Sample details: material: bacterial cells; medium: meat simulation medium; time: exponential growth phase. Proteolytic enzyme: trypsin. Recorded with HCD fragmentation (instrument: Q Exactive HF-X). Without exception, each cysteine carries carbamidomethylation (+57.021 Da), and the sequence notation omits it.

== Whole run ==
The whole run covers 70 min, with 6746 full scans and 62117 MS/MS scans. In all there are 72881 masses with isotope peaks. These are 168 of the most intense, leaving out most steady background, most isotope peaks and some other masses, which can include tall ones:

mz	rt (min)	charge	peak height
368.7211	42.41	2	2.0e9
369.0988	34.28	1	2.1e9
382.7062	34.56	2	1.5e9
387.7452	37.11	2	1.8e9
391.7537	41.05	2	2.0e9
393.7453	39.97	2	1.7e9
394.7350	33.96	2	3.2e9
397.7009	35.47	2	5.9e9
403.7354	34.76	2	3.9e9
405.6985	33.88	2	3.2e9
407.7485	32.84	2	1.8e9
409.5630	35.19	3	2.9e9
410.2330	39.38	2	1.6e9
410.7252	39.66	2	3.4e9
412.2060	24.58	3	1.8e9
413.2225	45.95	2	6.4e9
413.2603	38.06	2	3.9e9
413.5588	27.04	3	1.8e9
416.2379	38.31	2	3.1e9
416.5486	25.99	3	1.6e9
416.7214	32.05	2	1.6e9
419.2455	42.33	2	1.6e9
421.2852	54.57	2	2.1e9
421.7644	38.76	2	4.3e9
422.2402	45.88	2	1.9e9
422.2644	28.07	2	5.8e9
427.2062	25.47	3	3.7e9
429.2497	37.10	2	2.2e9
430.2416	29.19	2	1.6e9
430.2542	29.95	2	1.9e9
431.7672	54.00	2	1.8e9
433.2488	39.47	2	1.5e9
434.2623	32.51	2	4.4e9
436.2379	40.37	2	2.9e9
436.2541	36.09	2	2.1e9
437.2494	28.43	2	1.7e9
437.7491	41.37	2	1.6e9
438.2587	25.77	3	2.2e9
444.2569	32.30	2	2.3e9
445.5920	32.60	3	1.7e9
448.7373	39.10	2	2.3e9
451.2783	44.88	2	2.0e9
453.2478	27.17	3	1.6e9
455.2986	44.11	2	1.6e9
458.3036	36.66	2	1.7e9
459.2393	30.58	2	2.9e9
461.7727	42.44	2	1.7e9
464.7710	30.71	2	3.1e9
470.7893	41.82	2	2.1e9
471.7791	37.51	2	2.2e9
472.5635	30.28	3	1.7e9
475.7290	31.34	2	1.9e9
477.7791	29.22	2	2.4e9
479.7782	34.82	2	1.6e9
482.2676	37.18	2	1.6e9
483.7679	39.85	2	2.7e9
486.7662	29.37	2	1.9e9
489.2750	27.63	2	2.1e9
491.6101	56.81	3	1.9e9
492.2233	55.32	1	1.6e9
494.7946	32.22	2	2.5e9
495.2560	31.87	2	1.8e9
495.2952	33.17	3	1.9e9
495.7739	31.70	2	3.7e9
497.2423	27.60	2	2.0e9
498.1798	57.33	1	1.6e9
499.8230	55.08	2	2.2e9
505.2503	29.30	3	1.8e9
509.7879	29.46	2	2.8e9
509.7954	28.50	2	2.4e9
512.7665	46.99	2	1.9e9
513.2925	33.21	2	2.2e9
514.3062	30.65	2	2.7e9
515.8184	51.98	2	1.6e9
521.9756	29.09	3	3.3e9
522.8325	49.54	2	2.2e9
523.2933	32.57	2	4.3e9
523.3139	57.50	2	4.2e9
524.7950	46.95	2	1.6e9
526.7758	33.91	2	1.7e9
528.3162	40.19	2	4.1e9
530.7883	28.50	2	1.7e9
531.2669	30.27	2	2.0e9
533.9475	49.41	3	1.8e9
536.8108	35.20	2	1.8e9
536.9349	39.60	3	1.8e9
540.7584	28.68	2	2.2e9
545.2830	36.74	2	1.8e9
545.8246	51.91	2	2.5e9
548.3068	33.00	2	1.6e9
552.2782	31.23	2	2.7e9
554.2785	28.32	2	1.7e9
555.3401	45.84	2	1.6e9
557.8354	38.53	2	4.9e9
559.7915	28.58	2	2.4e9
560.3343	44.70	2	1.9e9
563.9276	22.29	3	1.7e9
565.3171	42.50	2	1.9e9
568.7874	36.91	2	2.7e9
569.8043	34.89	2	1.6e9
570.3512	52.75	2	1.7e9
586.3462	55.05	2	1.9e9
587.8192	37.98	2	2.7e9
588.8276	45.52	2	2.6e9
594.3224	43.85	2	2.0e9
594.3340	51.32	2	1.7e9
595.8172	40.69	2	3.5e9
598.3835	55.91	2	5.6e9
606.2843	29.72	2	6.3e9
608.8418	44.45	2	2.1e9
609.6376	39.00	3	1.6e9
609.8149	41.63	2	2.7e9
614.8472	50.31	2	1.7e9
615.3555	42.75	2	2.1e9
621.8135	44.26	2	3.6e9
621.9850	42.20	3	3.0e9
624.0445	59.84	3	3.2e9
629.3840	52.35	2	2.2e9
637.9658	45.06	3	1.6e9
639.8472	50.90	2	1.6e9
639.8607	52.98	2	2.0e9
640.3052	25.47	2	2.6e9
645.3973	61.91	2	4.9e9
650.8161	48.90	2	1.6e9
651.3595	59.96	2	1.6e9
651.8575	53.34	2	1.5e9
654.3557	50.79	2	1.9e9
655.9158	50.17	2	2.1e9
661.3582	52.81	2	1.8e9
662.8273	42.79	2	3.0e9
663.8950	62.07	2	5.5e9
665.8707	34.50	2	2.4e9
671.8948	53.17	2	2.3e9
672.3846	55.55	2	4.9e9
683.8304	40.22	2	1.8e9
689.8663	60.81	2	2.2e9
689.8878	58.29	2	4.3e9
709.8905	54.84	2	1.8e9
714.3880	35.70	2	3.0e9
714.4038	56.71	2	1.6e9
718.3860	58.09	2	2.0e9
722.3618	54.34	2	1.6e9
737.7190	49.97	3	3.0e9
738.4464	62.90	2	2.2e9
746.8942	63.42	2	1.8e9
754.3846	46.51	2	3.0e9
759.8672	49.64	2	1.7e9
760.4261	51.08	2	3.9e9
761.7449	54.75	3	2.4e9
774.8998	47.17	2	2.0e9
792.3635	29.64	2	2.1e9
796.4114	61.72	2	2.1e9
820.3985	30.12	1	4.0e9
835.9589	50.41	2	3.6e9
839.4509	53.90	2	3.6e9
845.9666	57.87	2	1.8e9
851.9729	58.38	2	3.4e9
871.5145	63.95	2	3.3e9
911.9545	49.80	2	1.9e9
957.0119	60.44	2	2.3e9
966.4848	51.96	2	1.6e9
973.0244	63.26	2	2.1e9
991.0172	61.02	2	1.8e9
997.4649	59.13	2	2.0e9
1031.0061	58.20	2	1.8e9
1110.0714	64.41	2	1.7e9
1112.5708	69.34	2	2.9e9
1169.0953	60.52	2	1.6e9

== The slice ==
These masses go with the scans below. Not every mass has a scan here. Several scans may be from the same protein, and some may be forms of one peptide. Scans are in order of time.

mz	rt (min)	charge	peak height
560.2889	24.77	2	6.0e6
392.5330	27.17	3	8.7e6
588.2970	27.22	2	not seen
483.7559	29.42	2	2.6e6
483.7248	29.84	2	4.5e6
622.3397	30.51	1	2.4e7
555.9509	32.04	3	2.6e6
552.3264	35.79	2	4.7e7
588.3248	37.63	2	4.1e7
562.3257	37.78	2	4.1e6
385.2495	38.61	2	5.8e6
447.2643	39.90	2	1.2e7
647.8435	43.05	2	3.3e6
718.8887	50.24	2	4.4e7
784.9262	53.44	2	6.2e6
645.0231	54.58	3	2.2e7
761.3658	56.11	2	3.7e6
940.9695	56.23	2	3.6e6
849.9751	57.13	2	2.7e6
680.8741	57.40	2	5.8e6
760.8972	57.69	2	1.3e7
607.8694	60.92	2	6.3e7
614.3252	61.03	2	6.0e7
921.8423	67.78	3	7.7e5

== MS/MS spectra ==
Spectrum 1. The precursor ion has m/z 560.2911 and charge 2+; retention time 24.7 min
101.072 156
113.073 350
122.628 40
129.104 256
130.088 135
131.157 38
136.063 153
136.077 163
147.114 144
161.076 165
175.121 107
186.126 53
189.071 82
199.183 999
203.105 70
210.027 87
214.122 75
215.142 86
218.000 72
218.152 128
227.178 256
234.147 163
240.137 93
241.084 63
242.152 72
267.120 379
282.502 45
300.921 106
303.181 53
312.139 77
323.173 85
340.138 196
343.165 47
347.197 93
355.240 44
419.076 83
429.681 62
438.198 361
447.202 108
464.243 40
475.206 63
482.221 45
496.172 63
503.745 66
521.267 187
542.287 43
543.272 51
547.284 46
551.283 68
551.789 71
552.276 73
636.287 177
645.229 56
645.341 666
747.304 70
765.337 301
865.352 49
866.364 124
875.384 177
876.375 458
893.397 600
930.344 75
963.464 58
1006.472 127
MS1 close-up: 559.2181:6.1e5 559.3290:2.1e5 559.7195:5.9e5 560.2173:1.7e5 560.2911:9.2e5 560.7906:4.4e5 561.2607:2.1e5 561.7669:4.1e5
Assigned peaks: 147.11 = y1 +K, 234.15 = y2 +S, 464.24 = y4 +TE, 521.27 = y5 +G, 636.29 = y6 +D, 765.34 = y7 +E, 893.40 = y8 +Q, 447.20 = y8++, 1006.47 = y9 +I, 503.75 = y9++, 227.18 = b2 +II, 355.24 = b3 +Q, 129.10 = y1-H2O, 130.09 = y1-NH3, 875.38 = y8-H2O, 876.38 = y8-NH3, 438.20 = y8-H2O++, 199.18 = a2, 551.28 = prec-H2O++, 242.15 = internal-IQ, 101.07 = imm(Q), 551.79 = prec-H2O++ 13C
Candidates, best first:
- IIQEDGTESK [strong]

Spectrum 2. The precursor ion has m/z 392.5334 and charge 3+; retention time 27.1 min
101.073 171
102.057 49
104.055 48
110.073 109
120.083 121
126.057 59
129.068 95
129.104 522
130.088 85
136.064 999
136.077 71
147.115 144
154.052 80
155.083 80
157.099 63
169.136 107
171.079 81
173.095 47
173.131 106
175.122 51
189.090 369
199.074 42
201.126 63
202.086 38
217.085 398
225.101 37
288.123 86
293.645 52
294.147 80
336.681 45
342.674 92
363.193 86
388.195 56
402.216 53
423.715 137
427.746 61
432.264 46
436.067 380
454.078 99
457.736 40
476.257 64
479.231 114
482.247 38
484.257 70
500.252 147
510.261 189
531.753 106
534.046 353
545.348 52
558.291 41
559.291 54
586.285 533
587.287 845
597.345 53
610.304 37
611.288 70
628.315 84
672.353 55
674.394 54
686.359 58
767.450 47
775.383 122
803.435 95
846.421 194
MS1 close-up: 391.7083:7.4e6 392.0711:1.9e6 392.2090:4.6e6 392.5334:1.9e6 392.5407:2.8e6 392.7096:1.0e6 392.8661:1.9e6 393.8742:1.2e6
Assigned peaks: 147.12 = y1 +K, 363.19 = y3 +SE, 500.25 = y4 +H, 628.32 = y5 +Q, 775.38 = y6 +F, 388.20 = y6++, 846.42 = y7 +A, 423.72 = y7++, 531.75 = y9++ +SE, 201.13 = b2 +LS, 129.10 = y1-H2O, 130.09 = y1-NH3, 173.10 = y3-H2O++, 482.25 = y4-H2O, 610.30 = y5-H2O, 611.29 = y5-NH3, 479.23 = y8-H2O++, 173.13 = a2, 288.12 = internal-SEA, 101.07 = imm(Q), 102.06 = imm(E), 110.07 = imm(H), 120.08 = imm(F)
Candidates, best first:
- LSEAFQHSEK [very strong]
Further peaks fit a co-eluting peptide: GVSEEEIKER/3 at m/z 392.54, with 157.10 = b2, 175.12 = y1, 432.26 = y3, 545.35 = y4, 674.39 = y5, 803.44 = y6

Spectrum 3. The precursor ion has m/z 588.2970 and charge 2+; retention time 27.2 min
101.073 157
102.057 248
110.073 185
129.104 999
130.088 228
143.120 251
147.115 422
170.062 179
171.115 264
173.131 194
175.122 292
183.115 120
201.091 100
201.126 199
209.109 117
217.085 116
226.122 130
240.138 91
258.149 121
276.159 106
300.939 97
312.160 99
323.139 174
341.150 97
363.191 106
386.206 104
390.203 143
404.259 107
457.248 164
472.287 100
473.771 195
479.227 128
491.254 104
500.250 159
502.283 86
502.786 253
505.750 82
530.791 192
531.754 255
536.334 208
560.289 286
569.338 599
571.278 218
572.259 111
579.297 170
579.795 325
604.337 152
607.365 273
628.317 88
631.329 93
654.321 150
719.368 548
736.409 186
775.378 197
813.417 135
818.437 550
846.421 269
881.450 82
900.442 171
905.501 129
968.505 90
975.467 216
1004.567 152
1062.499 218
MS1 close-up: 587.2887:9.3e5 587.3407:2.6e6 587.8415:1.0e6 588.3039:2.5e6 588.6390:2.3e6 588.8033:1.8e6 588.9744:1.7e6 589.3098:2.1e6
The same neutral mass as scan 2, in a different charge state and at about the same time. Recurring here: that scan's b2, y1, y3, y4, y5, y6, y7 and y9++.
Assigned peaks: 147.12 = y1 +K, 276.16 = y2 +E, 363.19 = y3 +S, 500.25 = y4 +H, 628.32 = y5 +Q, 775.38 = y6 +F, 846.42 = y7 +A, 975.47 = y8 +E, 1062.50 = y9 +S, 531.75 = y9++, 201.13 = b2 +LS, 129.10 = y1-H2O, 130.09 = y1-NH3, 258.15 = y2-H2O, 479.23 = y8-H2O++, 183.12 = b2-H2O, 312.16 = b3-H2O, 173.13 = a2, 101.07 = imm(Q), 102.06 = imm(E), 110.07 = imm(H)
Candidates, best first:
- LSEAFQHSEK [very strong]

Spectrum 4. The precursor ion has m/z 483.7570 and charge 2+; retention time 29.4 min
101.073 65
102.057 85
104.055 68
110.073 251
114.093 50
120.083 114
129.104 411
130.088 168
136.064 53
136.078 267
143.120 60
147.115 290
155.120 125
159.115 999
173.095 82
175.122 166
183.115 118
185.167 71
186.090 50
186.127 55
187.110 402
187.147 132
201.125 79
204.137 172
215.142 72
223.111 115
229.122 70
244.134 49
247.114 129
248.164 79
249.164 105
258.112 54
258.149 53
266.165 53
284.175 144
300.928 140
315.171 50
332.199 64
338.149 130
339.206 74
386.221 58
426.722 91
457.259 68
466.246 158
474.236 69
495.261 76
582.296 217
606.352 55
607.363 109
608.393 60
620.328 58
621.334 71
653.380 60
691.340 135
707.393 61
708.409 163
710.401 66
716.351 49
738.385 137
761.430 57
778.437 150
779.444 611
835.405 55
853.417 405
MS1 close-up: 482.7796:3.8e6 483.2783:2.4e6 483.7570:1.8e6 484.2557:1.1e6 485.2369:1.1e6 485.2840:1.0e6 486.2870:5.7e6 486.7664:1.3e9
Assigned peaks: 147.12 = y1 +K, 204.14 = y2 +G, 332.20 = y3 +Q, 495.26 = y4 +Y, 582.30 = y5 +S, 738.39 = y7 +GV, 853.42 = y8 +N(deam), 229.12 = b2 +LN(deam), 129.10 = y1-H2O, 130.09 = y1-NH3, 186.13 = y2-H2O, 187.11 = y2-NH3, 315.17 = y3-NH3, 835.41 = y8-H2O, 201.13 = a2, 258.15 = a3, 244.13 = internal-GVS, 101.07 = imm(Q), 136.08 = imm(Y)
Candidates, best first:
- LN(deam)GVSYQGK [very strong]

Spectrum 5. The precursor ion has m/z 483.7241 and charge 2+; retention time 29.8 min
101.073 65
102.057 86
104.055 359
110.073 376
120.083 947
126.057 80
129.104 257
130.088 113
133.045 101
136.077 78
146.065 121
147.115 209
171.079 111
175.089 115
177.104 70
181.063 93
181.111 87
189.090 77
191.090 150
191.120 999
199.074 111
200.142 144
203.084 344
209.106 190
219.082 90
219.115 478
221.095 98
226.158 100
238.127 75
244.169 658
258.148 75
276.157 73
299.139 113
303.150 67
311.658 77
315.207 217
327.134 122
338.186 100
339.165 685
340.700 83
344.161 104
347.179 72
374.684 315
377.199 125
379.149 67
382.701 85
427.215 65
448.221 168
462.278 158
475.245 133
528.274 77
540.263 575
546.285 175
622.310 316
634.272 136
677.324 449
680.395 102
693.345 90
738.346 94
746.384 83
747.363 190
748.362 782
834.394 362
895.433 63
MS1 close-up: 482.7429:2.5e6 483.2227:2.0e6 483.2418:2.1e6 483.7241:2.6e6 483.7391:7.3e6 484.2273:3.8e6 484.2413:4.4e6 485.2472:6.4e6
Assigned peaks: 147.12 = y1 +K, 244.17 = y2 +P, 315.21 = y3 +A, 462.28 = y4 +F, 622.31 = y5 +C, 311.66 = y5++, 693.35 = y6 +A, 347.18 = y6++, 129.10 = y1-H2O, 130.09 = y1-NH3, 226.16 = y2-H2O, 199.07 = b2-H2O, 327.13 = b4-H2O, 102.06 = a1, 189.09 = a2, 379.15 = internal-ACF, 120.08 = imm(F), 133.05 = imm(C(cam))
Candidates, best first:
- ESGACFAPK [strong]

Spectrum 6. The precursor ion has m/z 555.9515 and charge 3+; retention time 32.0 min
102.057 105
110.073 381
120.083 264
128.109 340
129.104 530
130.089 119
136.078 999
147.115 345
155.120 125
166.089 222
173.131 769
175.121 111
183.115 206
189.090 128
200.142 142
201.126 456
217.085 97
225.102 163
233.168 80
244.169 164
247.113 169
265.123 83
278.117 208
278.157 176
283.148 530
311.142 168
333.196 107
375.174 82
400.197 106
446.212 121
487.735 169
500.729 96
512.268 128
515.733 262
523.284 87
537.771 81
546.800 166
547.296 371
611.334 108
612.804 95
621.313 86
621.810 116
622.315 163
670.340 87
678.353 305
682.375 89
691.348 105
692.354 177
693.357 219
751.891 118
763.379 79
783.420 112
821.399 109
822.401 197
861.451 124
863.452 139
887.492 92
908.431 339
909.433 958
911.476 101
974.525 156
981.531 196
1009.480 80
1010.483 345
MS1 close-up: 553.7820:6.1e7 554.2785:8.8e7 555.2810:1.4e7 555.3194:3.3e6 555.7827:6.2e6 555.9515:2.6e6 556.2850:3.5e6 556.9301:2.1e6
Assigned peaks: 147.12 = y1 +K, 621.81 = y10++, 678.35 = y11++ +I, 751.89 = y12++ +F, 311.14 = b2 +YF, 129.10 = y1-H2O, 130.09 = y1-NH3, 612.80 = y10-H2O++, 283.15 = a2, 102.06 = imm(E), 110.07 = imm(H), 120.08 = imm(F), 136.08 = imm(Y), 622.32 = y10++ 13C
Candidates, best first:
- YFIEDKETHVEQK [weak]

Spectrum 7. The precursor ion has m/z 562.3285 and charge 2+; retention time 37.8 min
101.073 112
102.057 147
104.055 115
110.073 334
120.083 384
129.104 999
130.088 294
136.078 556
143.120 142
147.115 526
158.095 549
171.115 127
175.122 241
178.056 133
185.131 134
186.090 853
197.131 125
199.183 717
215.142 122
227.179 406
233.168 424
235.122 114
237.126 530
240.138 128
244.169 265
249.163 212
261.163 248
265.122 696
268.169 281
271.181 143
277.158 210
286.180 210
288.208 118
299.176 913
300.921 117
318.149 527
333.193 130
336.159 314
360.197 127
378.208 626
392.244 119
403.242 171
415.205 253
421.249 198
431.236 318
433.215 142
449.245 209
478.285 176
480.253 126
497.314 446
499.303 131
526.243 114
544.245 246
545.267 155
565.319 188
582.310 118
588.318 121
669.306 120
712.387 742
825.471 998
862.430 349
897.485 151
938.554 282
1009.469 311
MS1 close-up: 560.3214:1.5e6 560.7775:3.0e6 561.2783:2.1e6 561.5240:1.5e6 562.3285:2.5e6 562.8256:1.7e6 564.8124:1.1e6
Assigned peaks: 147.12 = y1 +K, 244.17 = y2 +P, 478.29 = y4 +PH, 565.32 = y5 +S, 712.39 = y6 +F, 825.47 = y7 +I, 938.55 = y8 +I, 186.09 = b2 +NA, 299.18 = b3 +I, 129.10 = y1-H2O, 130.09 = y1-NH3, 158.10 = a2, 271.18 = a3, 110.07 = imm(H), 120.08 = imm(F)
Candidates, best first:
- NAIIFSPHPK [strong]

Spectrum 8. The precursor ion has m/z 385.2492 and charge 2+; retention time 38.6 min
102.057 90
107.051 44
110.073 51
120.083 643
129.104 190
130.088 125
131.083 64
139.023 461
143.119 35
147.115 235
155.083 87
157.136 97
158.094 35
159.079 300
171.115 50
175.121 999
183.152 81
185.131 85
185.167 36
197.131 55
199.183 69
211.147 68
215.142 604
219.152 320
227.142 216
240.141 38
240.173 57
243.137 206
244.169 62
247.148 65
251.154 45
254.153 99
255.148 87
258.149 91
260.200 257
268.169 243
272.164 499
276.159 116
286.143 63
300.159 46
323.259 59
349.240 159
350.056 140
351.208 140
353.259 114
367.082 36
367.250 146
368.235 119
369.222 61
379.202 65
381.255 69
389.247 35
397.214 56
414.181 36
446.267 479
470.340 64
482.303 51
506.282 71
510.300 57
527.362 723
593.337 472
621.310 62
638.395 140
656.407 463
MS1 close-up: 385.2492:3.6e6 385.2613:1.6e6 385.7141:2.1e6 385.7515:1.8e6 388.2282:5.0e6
Assigned peaks: 147.12 = y1 +K, 260.20 = y2 +I, 470.34 = y4 +PI, 527.36 = y5 +G, 656.41 = y6 +E, 243.14 = b2 +LE, 300.16 = b3 +G, 397.21 = b4 +P, 510.30 = b5 +I, 129.10 = y1-H2O, 130.09 = y1-NH3, 638.40 = y6-H2O, 379.20 = b4-H2O, 215.14 = a2, 272.16 = a3, 482.30 = a5, 268.17 = internal-GPI, 381.26 = internal-GPII, 102.06 = imm(E)
Candidates, best first:
- LEGPIIK [very strong]

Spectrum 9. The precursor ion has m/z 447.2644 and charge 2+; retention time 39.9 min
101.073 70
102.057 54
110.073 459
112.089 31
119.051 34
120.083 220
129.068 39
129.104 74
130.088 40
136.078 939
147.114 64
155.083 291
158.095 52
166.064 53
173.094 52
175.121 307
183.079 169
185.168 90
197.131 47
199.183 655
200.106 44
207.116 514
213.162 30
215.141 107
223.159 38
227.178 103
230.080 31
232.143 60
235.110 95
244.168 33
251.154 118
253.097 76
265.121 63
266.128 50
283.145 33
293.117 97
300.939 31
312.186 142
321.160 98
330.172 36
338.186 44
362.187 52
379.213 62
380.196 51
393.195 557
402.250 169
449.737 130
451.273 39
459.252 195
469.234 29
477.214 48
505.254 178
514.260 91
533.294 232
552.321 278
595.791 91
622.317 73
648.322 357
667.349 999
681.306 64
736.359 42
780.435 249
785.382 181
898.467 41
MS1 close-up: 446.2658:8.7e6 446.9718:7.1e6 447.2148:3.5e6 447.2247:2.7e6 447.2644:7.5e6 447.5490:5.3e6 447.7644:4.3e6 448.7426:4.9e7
Assigned peaks: 175.12 = y1 +R, 338.19 = y2 +Y, 451.27 = y3 +I, 552.32 = y4 +T, 667.35 = y5 +D, 780.44 = y6 +I, 227.18 = b2 +II, 158.10 = y1-NH3, 321.16 = y2-NH3, 199.18 = a2, 330.17 = internal-IDT, 112.09 = imm(R-NH3), 136.08 = imm(Y)
Candidates, best first:
- IIDTIYR [very strong]

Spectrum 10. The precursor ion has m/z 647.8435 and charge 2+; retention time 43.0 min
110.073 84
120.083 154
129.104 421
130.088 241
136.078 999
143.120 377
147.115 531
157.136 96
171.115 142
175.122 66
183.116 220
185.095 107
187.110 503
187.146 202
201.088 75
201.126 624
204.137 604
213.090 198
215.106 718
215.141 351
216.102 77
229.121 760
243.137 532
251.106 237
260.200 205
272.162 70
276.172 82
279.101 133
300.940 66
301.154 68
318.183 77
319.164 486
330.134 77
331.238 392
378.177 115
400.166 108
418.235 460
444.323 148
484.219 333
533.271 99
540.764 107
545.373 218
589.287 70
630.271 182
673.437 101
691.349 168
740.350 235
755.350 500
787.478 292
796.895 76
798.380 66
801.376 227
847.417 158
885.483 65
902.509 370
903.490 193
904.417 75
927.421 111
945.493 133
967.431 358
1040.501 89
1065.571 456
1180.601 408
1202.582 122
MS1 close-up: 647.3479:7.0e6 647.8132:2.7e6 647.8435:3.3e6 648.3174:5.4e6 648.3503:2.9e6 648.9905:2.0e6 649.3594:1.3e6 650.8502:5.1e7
Assigned peaks: 147.12 = y1 +K, 260.20 = y2 +L, 331.24 = y3 +A, 444.32 = y4 +I, 545.37 = y5 +T, 673.44 = y6 +Q, 787.48 = y7 +N, 902.51 = y8 +D, 1065.57 = y9 +Y, 1180.60 = y10 +D, 229.12 = b2 +ID, 129.10 = y1-H2O, 130.09 = y1-NH3, 885.48 = y8-NH3, 201.13 = a2, 136.08 = imm(Y)
Candidates, best first:
- IDYDNQTIALK with an M+1 precursor [strong]

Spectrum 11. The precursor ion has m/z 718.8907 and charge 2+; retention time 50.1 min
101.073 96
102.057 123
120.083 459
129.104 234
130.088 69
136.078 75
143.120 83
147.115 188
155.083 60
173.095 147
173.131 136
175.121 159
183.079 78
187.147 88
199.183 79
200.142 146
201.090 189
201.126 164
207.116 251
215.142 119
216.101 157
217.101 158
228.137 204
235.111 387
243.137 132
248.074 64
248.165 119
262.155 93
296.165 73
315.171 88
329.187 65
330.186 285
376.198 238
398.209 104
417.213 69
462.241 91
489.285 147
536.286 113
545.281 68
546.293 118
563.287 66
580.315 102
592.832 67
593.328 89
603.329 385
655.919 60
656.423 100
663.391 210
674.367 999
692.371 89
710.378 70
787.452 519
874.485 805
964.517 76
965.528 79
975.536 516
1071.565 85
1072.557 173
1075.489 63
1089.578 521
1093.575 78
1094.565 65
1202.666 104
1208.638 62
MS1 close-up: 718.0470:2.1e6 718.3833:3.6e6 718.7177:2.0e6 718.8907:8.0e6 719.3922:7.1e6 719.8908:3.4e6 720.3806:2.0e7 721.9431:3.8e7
Assigned peaks: 175.12 = y1 +R, 262.16 = y2 +S, 376.20 = y3 +N, 489.29 = y4 +I, 603.33 = y5 +N, 674.37 = y6 +A, 787.45 = y7 +I, 874.49 = y8 +S, 975.54 = y9 +T, 1089.58 = y10 +N, 1202.67 = y11 +L, 235.11 = b2 +FS, 462.24 = b4 +LN, 563.29 = b5 +T, 1071.57 = y10-H2O, 1072.56 = y10-NH3, 536.29 = y10-H2O++, 592.83 = y11-H2O++, 593.33 = y11-NH3++, 217.10 = b2-H2O, 330.19 = b3-H2O, 545.28 = b5-H2O, 207.12 = a2, 710.38 = prec-NH3++, 173.13 = internal-SL-CO, 200.14 = internal-LN-CO, 201.13 = internal-SL, 216.10 = internal-NT, 228.14 = internal-LN, 315.17 = internal-SLN, 329.19 = internal-LNT, 120.08 = imm(F)
Candidates, best first:
- FSLNTSIANINSR [very strong]

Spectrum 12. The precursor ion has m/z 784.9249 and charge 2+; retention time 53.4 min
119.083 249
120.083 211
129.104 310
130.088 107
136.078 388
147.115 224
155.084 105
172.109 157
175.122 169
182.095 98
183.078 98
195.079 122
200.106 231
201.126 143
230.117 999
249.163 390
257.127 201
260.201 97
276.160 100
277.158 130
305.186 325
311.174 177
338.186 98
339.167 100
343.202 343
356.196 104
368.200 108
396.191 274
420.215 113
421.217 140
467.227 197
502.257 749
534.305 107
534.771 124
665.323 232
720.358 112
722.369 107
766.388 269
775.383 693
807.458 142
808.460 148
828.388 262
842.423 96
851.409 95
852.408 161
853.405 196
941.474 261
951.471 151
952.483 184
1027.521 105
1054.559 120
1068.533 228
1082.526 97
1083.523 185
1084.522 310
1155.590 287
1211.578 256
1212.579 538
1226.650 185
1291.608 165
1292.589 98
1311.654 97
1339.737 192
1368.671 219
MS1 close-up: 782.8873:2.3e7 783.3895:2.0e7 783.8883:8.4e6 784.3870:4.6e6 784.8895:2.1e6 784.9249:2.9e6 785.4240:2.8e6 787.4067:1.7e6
Assigned peaks: 147.12 = y1 +K, 276.16 = y2 +E, 502.26 = y4 +PE, 665.32 = y5 +Y, 828.39 = y6 +Y, 941.47 = y7 +I, 1054.56 = y8 +L, 1226.65 = y10 +AT, 1339.74 = y11 +L, 230.12 = b2 +TQ, 343.20 = b3 +L, 129.10 = y1-H2O, 130.09 = y1-NH3, 136.08 = imm(Y)
Candidates, best first:
- TQLATLIYYPEEK [very strong]

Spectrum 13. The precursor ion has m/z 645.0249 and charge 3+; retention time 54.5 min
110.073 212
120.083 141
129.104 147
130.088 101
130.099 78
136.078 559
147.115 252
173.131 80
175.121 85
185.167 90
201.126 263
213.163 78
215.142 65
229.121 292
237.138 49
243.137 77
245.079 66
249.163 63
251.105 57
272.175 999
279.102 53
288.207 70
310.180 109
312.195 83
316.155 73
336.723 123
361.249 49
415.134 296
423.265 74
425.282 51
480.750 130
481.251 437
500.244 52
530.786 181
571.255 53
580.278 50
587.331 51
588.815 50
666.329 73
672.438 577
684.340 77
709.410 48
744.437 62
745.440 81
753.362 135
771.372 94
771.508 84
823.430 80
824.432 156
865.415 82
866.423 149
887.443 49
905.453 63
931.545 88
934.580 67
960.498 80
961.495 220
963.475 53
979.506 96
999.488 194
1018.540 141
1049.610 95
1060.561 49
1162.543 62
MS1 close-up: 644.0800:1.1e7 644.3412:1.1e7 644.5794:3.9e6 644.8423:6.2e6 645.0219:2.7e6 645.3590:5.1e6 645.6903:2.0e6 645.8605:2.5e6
Assigned peaks: 147.12 = y1 +K, 361.25 = y3 +LT, 672.44 = y6 +PTL, 336.72 = y6++, 771.51 = y7 +V, 934.58 = y8 +Y, 1049.61 = y9 +D, 571.26 = b6, 684.34 = b7 +I, 771.37 = b8 +S, 999.49 = b10 +ID, 500.24 = b10++, 1162.54 = b11 +Y, 129.10 = y1-H2O, 130.09 = y1-NH3, 666.33 = b7-H2O, 753.36 = b8-H2O, 312.20 = internal-PTL, 316.16 = internal-SID, 425.28 = internal-PTLL, 110.07 = imm(H), 136.08 = imm(Y)
Candidates, best first:
- STHSGTISIDYVPTLLTK [strong]
Further peaks fit a co-eluting peptide: DLVHDVADLYK/2 at m/z 644.34, with 229.12 = b2, 310.18 = y2, 423.27 = y3, 580.28 = b5, 823.43 = y7, 865.42 = b8, 960.50 = y8

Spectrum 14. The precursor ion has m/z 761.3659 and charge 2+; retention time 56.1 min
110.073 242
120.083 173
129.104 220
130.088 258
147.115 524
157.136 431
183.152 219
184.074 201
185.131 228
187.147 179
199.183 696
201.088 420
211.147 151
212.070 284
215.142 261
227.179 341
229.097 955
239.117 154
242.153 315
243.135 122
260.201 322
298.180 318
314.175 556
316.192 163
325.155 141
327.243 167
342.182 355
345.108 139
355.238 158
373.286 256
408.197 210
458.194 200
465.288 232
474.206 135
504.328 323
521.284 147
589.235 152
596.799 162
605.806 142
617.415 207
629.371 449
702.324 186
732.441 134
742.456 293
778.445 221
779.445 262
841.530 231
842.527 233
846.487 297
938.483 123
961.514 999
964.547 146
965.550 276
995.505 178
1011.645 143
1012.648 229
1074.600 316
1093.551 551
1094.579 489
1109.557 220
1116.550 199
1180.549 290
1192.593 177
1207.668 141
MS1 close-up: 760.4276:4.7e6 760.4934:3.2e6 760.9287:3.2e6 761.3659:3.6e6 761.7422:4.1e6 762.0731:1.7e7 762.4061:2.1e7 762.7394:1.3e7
Assigned peaks: 147.12 = y1 +K, 408.20 = y3 +NM(ox), 521.28 = y4 +L, 1180.55 = y9, 229.10 = b2 +NN, 342.18 = b3 +L, 129.10 = y1-H2O, 130.09 = y1-NH3, 1116.55 = y9-CH4SO, 212.07 = b2-NH3, 325.16 = b3-NH3, 120.08 = imm(F)
Candidates, best first:
- NNLSFDYFLNM(ox)K [strong]
Further peaks fit a co-eluting peptide: IITHPNFNGNTLDNDIMLIK/3 at m/z 761.74, with 227.18 = b2, 260.20 = y2, 373.29 = y3, 465.29 = b4, 504.33 = y4, 617.42 = y5, 732.44 = y6, 846.49 = y7, 961.51 = y8, 1074.60 = y9

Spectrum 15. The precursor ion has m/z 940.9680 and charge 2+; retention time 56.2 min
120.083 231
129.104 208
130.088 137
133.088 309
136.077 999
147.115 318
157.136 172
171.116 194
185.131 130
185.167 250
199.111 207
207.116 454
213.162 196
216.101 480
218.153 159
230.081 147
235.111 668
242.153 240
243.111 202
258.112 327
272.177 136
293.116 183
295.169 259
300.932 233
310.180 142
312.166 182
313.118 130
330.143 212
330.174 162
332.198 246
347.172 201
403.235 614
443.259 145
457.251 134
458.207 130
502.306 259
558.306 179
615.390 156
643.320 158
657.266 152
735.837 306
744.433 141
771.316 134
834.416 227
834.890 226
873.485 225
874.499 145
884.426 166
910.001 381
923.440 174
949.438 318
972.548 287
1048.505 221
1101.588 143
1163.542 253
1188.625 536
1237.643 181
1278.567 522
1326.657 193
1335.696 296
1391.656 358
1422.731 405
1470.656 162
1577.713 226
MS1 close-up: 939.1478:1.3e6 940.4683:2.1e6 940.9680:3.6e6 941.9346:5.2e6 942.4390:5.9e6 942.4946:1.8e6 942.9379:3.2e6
Assigned peaks: 147.12 = y1 +K, 218.15 = y2 +A, 332.20 = y3 +N, 403.24 = y4 +A, 502.31 = y5 +V, 615.39 = y6 +L, 744.43 = y7 +E, 873.49 = y8 +E, 972.55 = y9 +V, 1101.59 = y10 +E, 1188.63 = y11 +S, 1335.70 = y12 +F, 1422.73 = y13 +S, 216.10 = b2 +TN, 330.14 = b3 +N, 458.21 = b4 +Q, 129.10 = y1-H2O, 130.09 = y1-NH3, 313.12 = b3-NH3, 120.08 = imm(F)
Candidates, best first:
- TNNQSFSEVEELVANAK with an M+1 precursor [very strong]

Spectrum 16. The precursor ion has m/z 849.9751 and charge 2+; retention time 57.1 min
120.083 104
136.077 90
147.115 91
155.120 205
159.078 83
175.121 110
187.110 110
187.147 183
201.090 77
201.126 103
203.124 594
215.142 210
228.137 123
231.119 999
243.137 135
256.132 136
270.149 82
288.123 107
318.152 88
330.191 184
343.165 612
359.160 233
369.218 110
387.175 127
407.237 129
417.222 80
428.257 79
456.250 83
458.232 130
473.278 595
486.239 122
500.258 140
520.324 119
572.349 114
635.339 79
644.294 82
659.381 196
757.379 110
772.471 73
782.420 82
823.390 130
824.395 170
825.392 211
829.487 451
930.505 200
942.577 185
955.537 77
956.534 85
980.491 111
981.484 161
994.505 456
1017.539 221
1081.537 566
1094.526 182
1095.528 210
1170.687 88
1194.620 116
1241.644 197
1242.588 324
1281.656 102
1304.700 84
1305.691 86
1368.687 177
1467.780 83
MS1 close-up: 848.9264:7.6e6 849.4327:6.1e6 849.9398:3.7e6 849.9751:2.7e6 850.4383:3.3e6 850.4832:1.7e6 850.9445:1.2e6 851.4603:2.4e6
Assigned peaks: 147.12 = y1 +K, 473.28 = y5, 572.35 = y6 +V, 659.38 = y7 +S, 772.47 = y8 +I, 829.49 = y9 +G, 942.58 = y10 +I, 1170.69 = y12 +DL, 159.08 = b2 +SA, 288.12 = b3 +E, 359.16 = b4 +A, 458.23 = b5 +V, 644.29 = b7 +AD, 757.38 = b8 +L, 456.25 = y5-NH3
Candidates, best first:
- SAEAVADLIGISVPAGTK [strong]
Further peaks fit a co-eluting peptide: VMVSSISPDFDLM(ox)IK/2 at m/z 849.44, with 231.12 = b2, 330.19 = b3, 407.24 = y3, 417.22 = b4, 520.32 = y4, 782.42 = y6, 994.51 = y8, 1081.54 = y9, 1194.62 = y10, 1281.66 = y11, 1368.69 = y12

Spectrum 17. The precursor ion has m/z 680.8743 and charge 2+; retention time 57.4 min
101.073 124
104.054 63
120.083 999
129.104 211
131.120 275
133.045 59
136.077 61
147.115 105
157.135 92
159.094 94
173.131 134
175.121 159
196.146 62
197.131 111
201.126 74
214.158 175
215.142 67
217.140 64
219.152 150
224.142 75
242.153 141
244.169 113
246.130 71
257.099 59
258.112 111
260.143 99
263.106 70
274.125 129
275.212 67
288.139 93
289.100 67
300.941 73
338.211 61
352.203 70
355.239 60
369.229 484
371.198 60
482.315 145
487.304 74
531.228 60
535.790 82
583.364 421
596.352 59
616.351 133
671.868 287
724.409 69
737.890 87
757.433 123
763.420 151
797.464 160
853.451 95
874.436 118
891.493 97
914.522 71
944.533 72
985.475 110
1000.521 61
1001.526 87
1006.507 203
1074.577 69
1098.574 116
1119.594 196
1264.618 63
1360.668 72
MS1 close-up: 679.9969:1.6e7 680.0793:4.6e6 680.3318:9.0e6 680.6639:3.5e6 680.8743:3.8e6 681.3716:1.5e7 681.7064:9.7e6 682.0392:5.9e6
Assigned peaks: 175.12 = y1 +R, 487.30 = y4 +QAL, 616.35 = y5 +E, 763.42 = y6 +F, 1006.51 = y8 +DQ, 1119.59 = y9 +L, 242.15 = b2 +QL, 355.24 = b3 +L, 874.44 = b7, 224.14 = b2-H2O, 338.21 = b3-NH3, 985.48 = b8-NH3, 101.07 = a1, 214.16 = a2, 671.87 = prec-H2O++, 120.08 = imm(F)
Candidates, best first:
- QLLDQFEQALR [very strong]
Further peaks fit a co-eluting peptide: LGFGVTHSEGLFDVTIPPR/3 at m/z 681.37, with 369.23 = y3, 482.32 = y4, 583.36 = y5, 797.46 = y7, 944.53 = y8, 1098.57 = b11, 1360.67 = b13

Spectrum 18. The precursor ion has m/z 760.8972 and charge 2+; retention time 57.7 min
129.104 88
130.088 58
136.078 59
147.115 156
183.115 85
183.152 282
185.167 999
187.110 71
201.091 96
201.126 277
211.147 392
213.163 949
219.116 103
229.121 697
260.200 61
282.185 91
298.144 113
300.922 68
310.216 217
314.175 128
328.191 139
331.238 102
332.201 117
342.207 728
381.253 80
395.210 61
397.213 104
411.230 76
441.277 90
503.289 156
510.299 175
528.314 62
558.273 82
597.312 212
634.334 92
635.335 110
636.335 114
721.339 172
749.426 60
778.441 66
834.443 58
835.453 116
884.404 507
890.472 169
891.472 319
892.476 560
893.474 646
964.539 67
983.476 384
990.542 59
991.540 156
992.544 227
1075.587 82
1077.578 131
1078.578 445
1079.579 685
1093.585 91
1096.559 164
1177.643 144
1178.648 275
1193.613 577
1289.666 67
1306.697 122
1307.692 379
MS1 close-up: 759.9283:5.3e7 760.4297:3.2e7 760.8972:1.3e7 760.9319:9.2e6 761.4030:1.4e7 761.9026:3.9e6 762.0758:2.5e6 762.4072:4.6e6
Assigned peaks: 395.21 = y3 +GYR, 558.27 = y4 +Y, 721.34 = y5 +Y, 884.40 = y6 +Y, 983.48 = y7 +V, 1096.56 = y8 +L, 1193.61 = y9 +P, 597.31 = y9++, 229.12 = b2 +ID, 328.19 = b3 +V, 201.13 = a2, 310.22 = internal-VPL, 136.08 = imm(Y)
Candidates, best first:
- IDVPLVYYYGYR [strong]
Further peaks fit a co-eluting peptide: IVEVSVGSLMGDAIK/2 at m/z 759.43, with 147.12 = y1, 213.16 = b2, 260.20 = y2, 331.24 = y3, 342.21 = b3, 441.28 = b4, 503.29 = y5, 634.33 = y6, 891.47 = y9, 990.54 = y10, 1077.58 = y11

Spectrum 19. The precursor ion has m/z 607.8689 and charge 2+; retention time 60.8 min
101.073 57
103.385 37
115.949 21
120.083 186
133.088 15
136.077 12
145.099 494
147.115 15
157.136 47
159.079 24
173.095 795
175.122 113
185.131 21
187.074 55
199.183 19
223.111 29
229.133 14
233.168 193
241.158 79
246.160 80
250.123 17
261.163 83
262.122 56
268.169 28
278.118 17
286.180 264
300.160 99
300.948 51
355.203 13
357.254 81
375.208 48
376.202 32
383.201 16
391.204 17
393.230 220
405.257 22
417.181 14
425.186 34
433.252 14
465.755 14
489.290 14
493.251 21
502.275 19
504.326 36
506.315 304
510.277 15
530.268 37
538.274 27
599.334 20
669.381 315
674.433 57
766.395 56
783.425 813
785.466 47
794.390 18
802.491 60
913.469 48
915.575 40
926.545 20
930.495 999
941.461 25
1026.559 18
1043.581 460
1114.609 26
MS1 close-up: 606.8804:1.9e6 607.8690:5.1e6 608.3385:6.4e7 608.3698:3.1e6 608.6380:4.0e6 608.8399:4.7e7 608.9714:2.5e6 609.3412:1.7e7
Assigned peaks: 147.12 = y1 +K, 357.25 = y3 +PL, 504.33 = y4 +F, 674.43 = y6 +GI, 802.49 = y7 +Q, 915.58 = y8 +I, 187.07 = b2 +DA, 300.16 = b3 +L, 785.47 = y7-NH3, 159.08 = a2, 101.07 = imm(Q), 120.08 = imm(F)
Candidates, best first:
- DALIQGIFPLK [very strong]
Further peaks fit a co-eluting peptide: TALFNYLFAR/2 at m/z 608.34, with 173.10 = b2, 175.12 = y1, 246.16 = y2, 286.18 = b3, 393.23 = y3, 433.25 = b4, 506.32 = y4, 669.38 = y5, 783.43 = y6, 930.50 = y7, 1043.58 = y8

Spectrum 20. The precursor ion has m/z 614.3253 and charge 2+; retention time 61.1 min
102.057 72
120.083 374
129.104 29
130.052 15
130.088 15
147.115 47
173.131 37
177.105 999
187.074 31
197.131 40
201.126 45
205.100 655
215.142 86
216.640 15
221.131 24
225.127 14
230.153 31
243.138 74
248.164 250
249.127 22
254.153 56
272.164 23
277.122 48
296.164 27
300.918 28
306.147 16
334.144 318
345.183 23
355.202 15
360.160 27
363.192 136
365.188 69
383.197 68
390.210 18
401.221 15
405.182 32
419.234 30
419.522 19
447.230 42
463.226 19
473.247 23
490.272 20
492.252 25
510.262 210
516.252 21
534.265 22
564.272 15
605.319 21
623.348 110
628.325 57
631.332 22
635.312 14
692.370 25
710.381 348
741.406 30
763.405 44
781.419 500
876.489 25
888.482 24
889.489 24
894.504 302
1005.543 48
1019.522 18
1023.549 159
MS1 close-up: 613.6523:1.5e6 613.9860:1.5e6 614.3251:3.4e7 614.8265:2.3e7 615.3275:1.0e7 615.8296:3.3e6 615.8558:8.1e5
Assigned peaks: 147.12 = y1 +K, 248.16 = y2 +T, 363.19 = y3 +D, 510.26 = y4 +F, 623.35 = y5 +L, 710.38 = y6 +S, 781.42 = y7 +A, 894.50 = y8 +L, 1023.55 = y9 +E, 205.10 = b2 +GF, 334.14 = b3 +E, 447.23 = b4 +L, 129.10 = y1-H2O, 130.09 = y1-NH3, 230.15 = y2-H2O, 345.18 = y3-H2O, 492.25 = y4-H2O, 692.37 = y6-H2O, 763.41 = y7-H2O, 876.49 = y8-H2O, 1005.54 = y9-H2O, 177.11 = a2, 306.15 = a3, 419.23 = a4, 605.32 = prec-H2O++, 173.13 = internal-SL-CO, 201.13 = internal-SL, 215.14 = internal-EL-CO, 225.13 = internal-EL-H2O, 243.14 = internal-EL, 249.13 = internal-FE-CO, 254.15 = internal-LAS-H2O, 272.16 = internal-LAS, 277.12 = internal-FE, 390.21 = internal-FEL, 463.23 = internal-SLFD, 102.06 = imm(E), 120.08 = imm(F)
Candidates, best first:
- GFELASLFDTK [very strong]

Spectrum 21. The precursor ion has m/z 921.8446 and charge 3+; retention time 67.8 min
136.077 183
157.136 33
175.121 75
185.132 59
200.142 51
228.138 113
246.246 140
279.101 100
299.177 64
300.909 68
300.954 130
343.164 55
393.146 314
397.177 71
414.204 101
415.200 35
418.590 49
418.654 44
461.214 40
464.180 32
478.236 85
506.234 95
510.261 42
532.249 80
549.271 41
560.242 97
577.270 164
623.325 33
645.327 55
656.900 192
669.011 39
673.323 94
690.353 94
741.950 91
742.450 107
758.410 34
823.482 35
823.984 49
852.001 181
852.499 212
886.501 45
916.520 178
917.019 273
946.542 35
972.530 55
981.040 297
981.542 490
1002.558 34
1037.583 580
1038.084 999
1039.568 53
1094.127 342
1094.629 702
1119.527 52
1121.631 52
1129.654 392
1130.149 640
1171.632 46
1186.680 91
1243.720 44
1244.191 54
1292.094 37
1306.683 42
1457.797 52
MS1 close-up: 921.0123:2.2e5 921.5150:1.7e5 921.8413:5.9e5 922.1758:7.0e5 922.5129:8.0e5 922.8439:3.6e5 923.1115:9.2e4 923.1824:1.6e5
Assigned peaks: 175.12 = y1 +R, 623.33 = y5, 946.54 = y8 +PLL, 656.90 = y11++ +PLR, 741.95 = y13++ +GI, 823.48 = y14++ +Y, 852.00 = y15++ +G, 916.52 = y16++ +E, 981.04 = y17++ +E, 1037.58 = y18++ +L, 1094.13 = y19++ +I, 1129.65 = y20++ +A, 279.10 = b2 +YD, 393.15 = b3 +N, 506.23 = b4 +L, 577.27 = b5 +A, 690.35 = b6 +I, 1121.63 = b20++, 972.53 = y17-NH3++, 560.24 = b5-NH3, 673.32 = b6-NH3, 478.24 = a4, 549.27 = a5, 299.18 = internal-NLA, 343.16 = internal-DNL, 414.20 = internal-DNLA, 136.08 = imm(Y), 742.45 = y13++ 13C, 823.98 = y14++ 13C, 852.50 = y15++ 13C, 917.02 = y16++ 13C, 981.54 = y17++ 13C, 1038.08 = y18++ 13C, 1094.63 = y19++ 13C, 1130.15 = y20++ 13C
Candidates, best first:
- YDNLAILEEGYGIPLRPLLTFAER [very strong]

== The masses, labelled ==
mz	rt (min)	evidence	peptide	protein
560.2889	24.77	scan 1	IIQEDGTESK	YfhO family protein (A0AAW8RI40)
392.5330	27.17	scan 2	LSEAFQHSEK	fbp
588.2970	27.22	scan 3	LSEAFQHSEK	fbp
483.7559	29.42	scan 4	LN(deam)GVSYQGK	fbp
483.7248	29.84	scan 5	ESGACFAPK	fbp
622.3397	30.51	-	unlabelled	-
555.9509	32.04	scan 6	YFIEDKETHVEQK (uncertain)	fbp, if the peptide is right
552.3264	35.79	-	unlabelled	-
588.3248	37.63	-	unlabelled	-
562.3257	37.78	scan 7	NAIIFSPHPK	Acetaldehyde dehydrogenase (Acetylating) (A0A7Z8G6N0)
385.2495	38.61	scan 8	LEGPIIK	fbp
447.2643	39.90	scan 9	IIDTIYR	YfhO family protein (A0AAW8RI40)
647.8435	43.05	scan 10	IDYDNQTIALK with an M+1 precursor	fbp
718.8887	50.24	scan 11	FSLNTSIANINSR	YfhO family protein (A0AAW8RI40)
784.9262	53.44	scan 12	TQLATLIYYPEEK	fbp
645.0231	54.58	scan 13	STHSGTISIDYVPTLLTK	YfhO family protein (A0AAW8RI40)
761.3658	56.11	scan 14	NNLSFDYFLNM(ox)K	YfhO family protein (A0AAW8RI40)
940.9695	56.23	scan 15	TNNQSFSEVEELVANAK with an M+1 precursor	Acetaldehyde dehydrogenase (Acetylating) (A0A7Z8G6N0)
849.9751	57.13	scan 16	SAEAVADLIGISVPAGTK	a variant or close relative of Acetaldehyde dehydrogenase (Acetylating) (A0A7Z8G6N0)
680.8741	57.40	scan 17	QLLDQFEQALR	fbp
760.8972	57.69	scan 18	IDVPLVYYYGYR	YfhO family protein (A0AAW8RI40)
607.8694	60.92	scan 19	DALIQGIFPLK	YfhO family protein (A0AAW8RI40)
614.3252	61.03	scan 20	GFELASLFDTK	YfhO family protein (A0AAW8RI40)
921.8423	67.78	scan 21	YDNLAILEEGYGIPLRPLLTFAER	fbp

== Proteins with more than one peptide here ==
- Scans 1, 9, 11, 13, 14, 18, 19 and 20: 8 peptides of YfhO family protein (MX635_12985, A0AAW8RI40). These scans cover residues 49-59, 141-147, 250-273, 459-470, 474-485, 488-497 and 515-532 of its 558 residues.
- Scans 2, 3, 4, 5, 8, 10, 12, 17 and 21: 8 peptides of Fructose-1,6-bisphosphatase class 3 (fbp, A0A7Z8D449). These scans cover residues 81-93, 253-276, 281-289, 319-325, 341-351, 384-393 and 434-453 of its 653 residues. Scan 6 may belong here too.
- Scans 7, 15 and 16: 3 peptides of Acetaldehyde dehydrogenase (Acetylating) (CKN69_01770, A0A7Z8G6N0) or of its close relatives.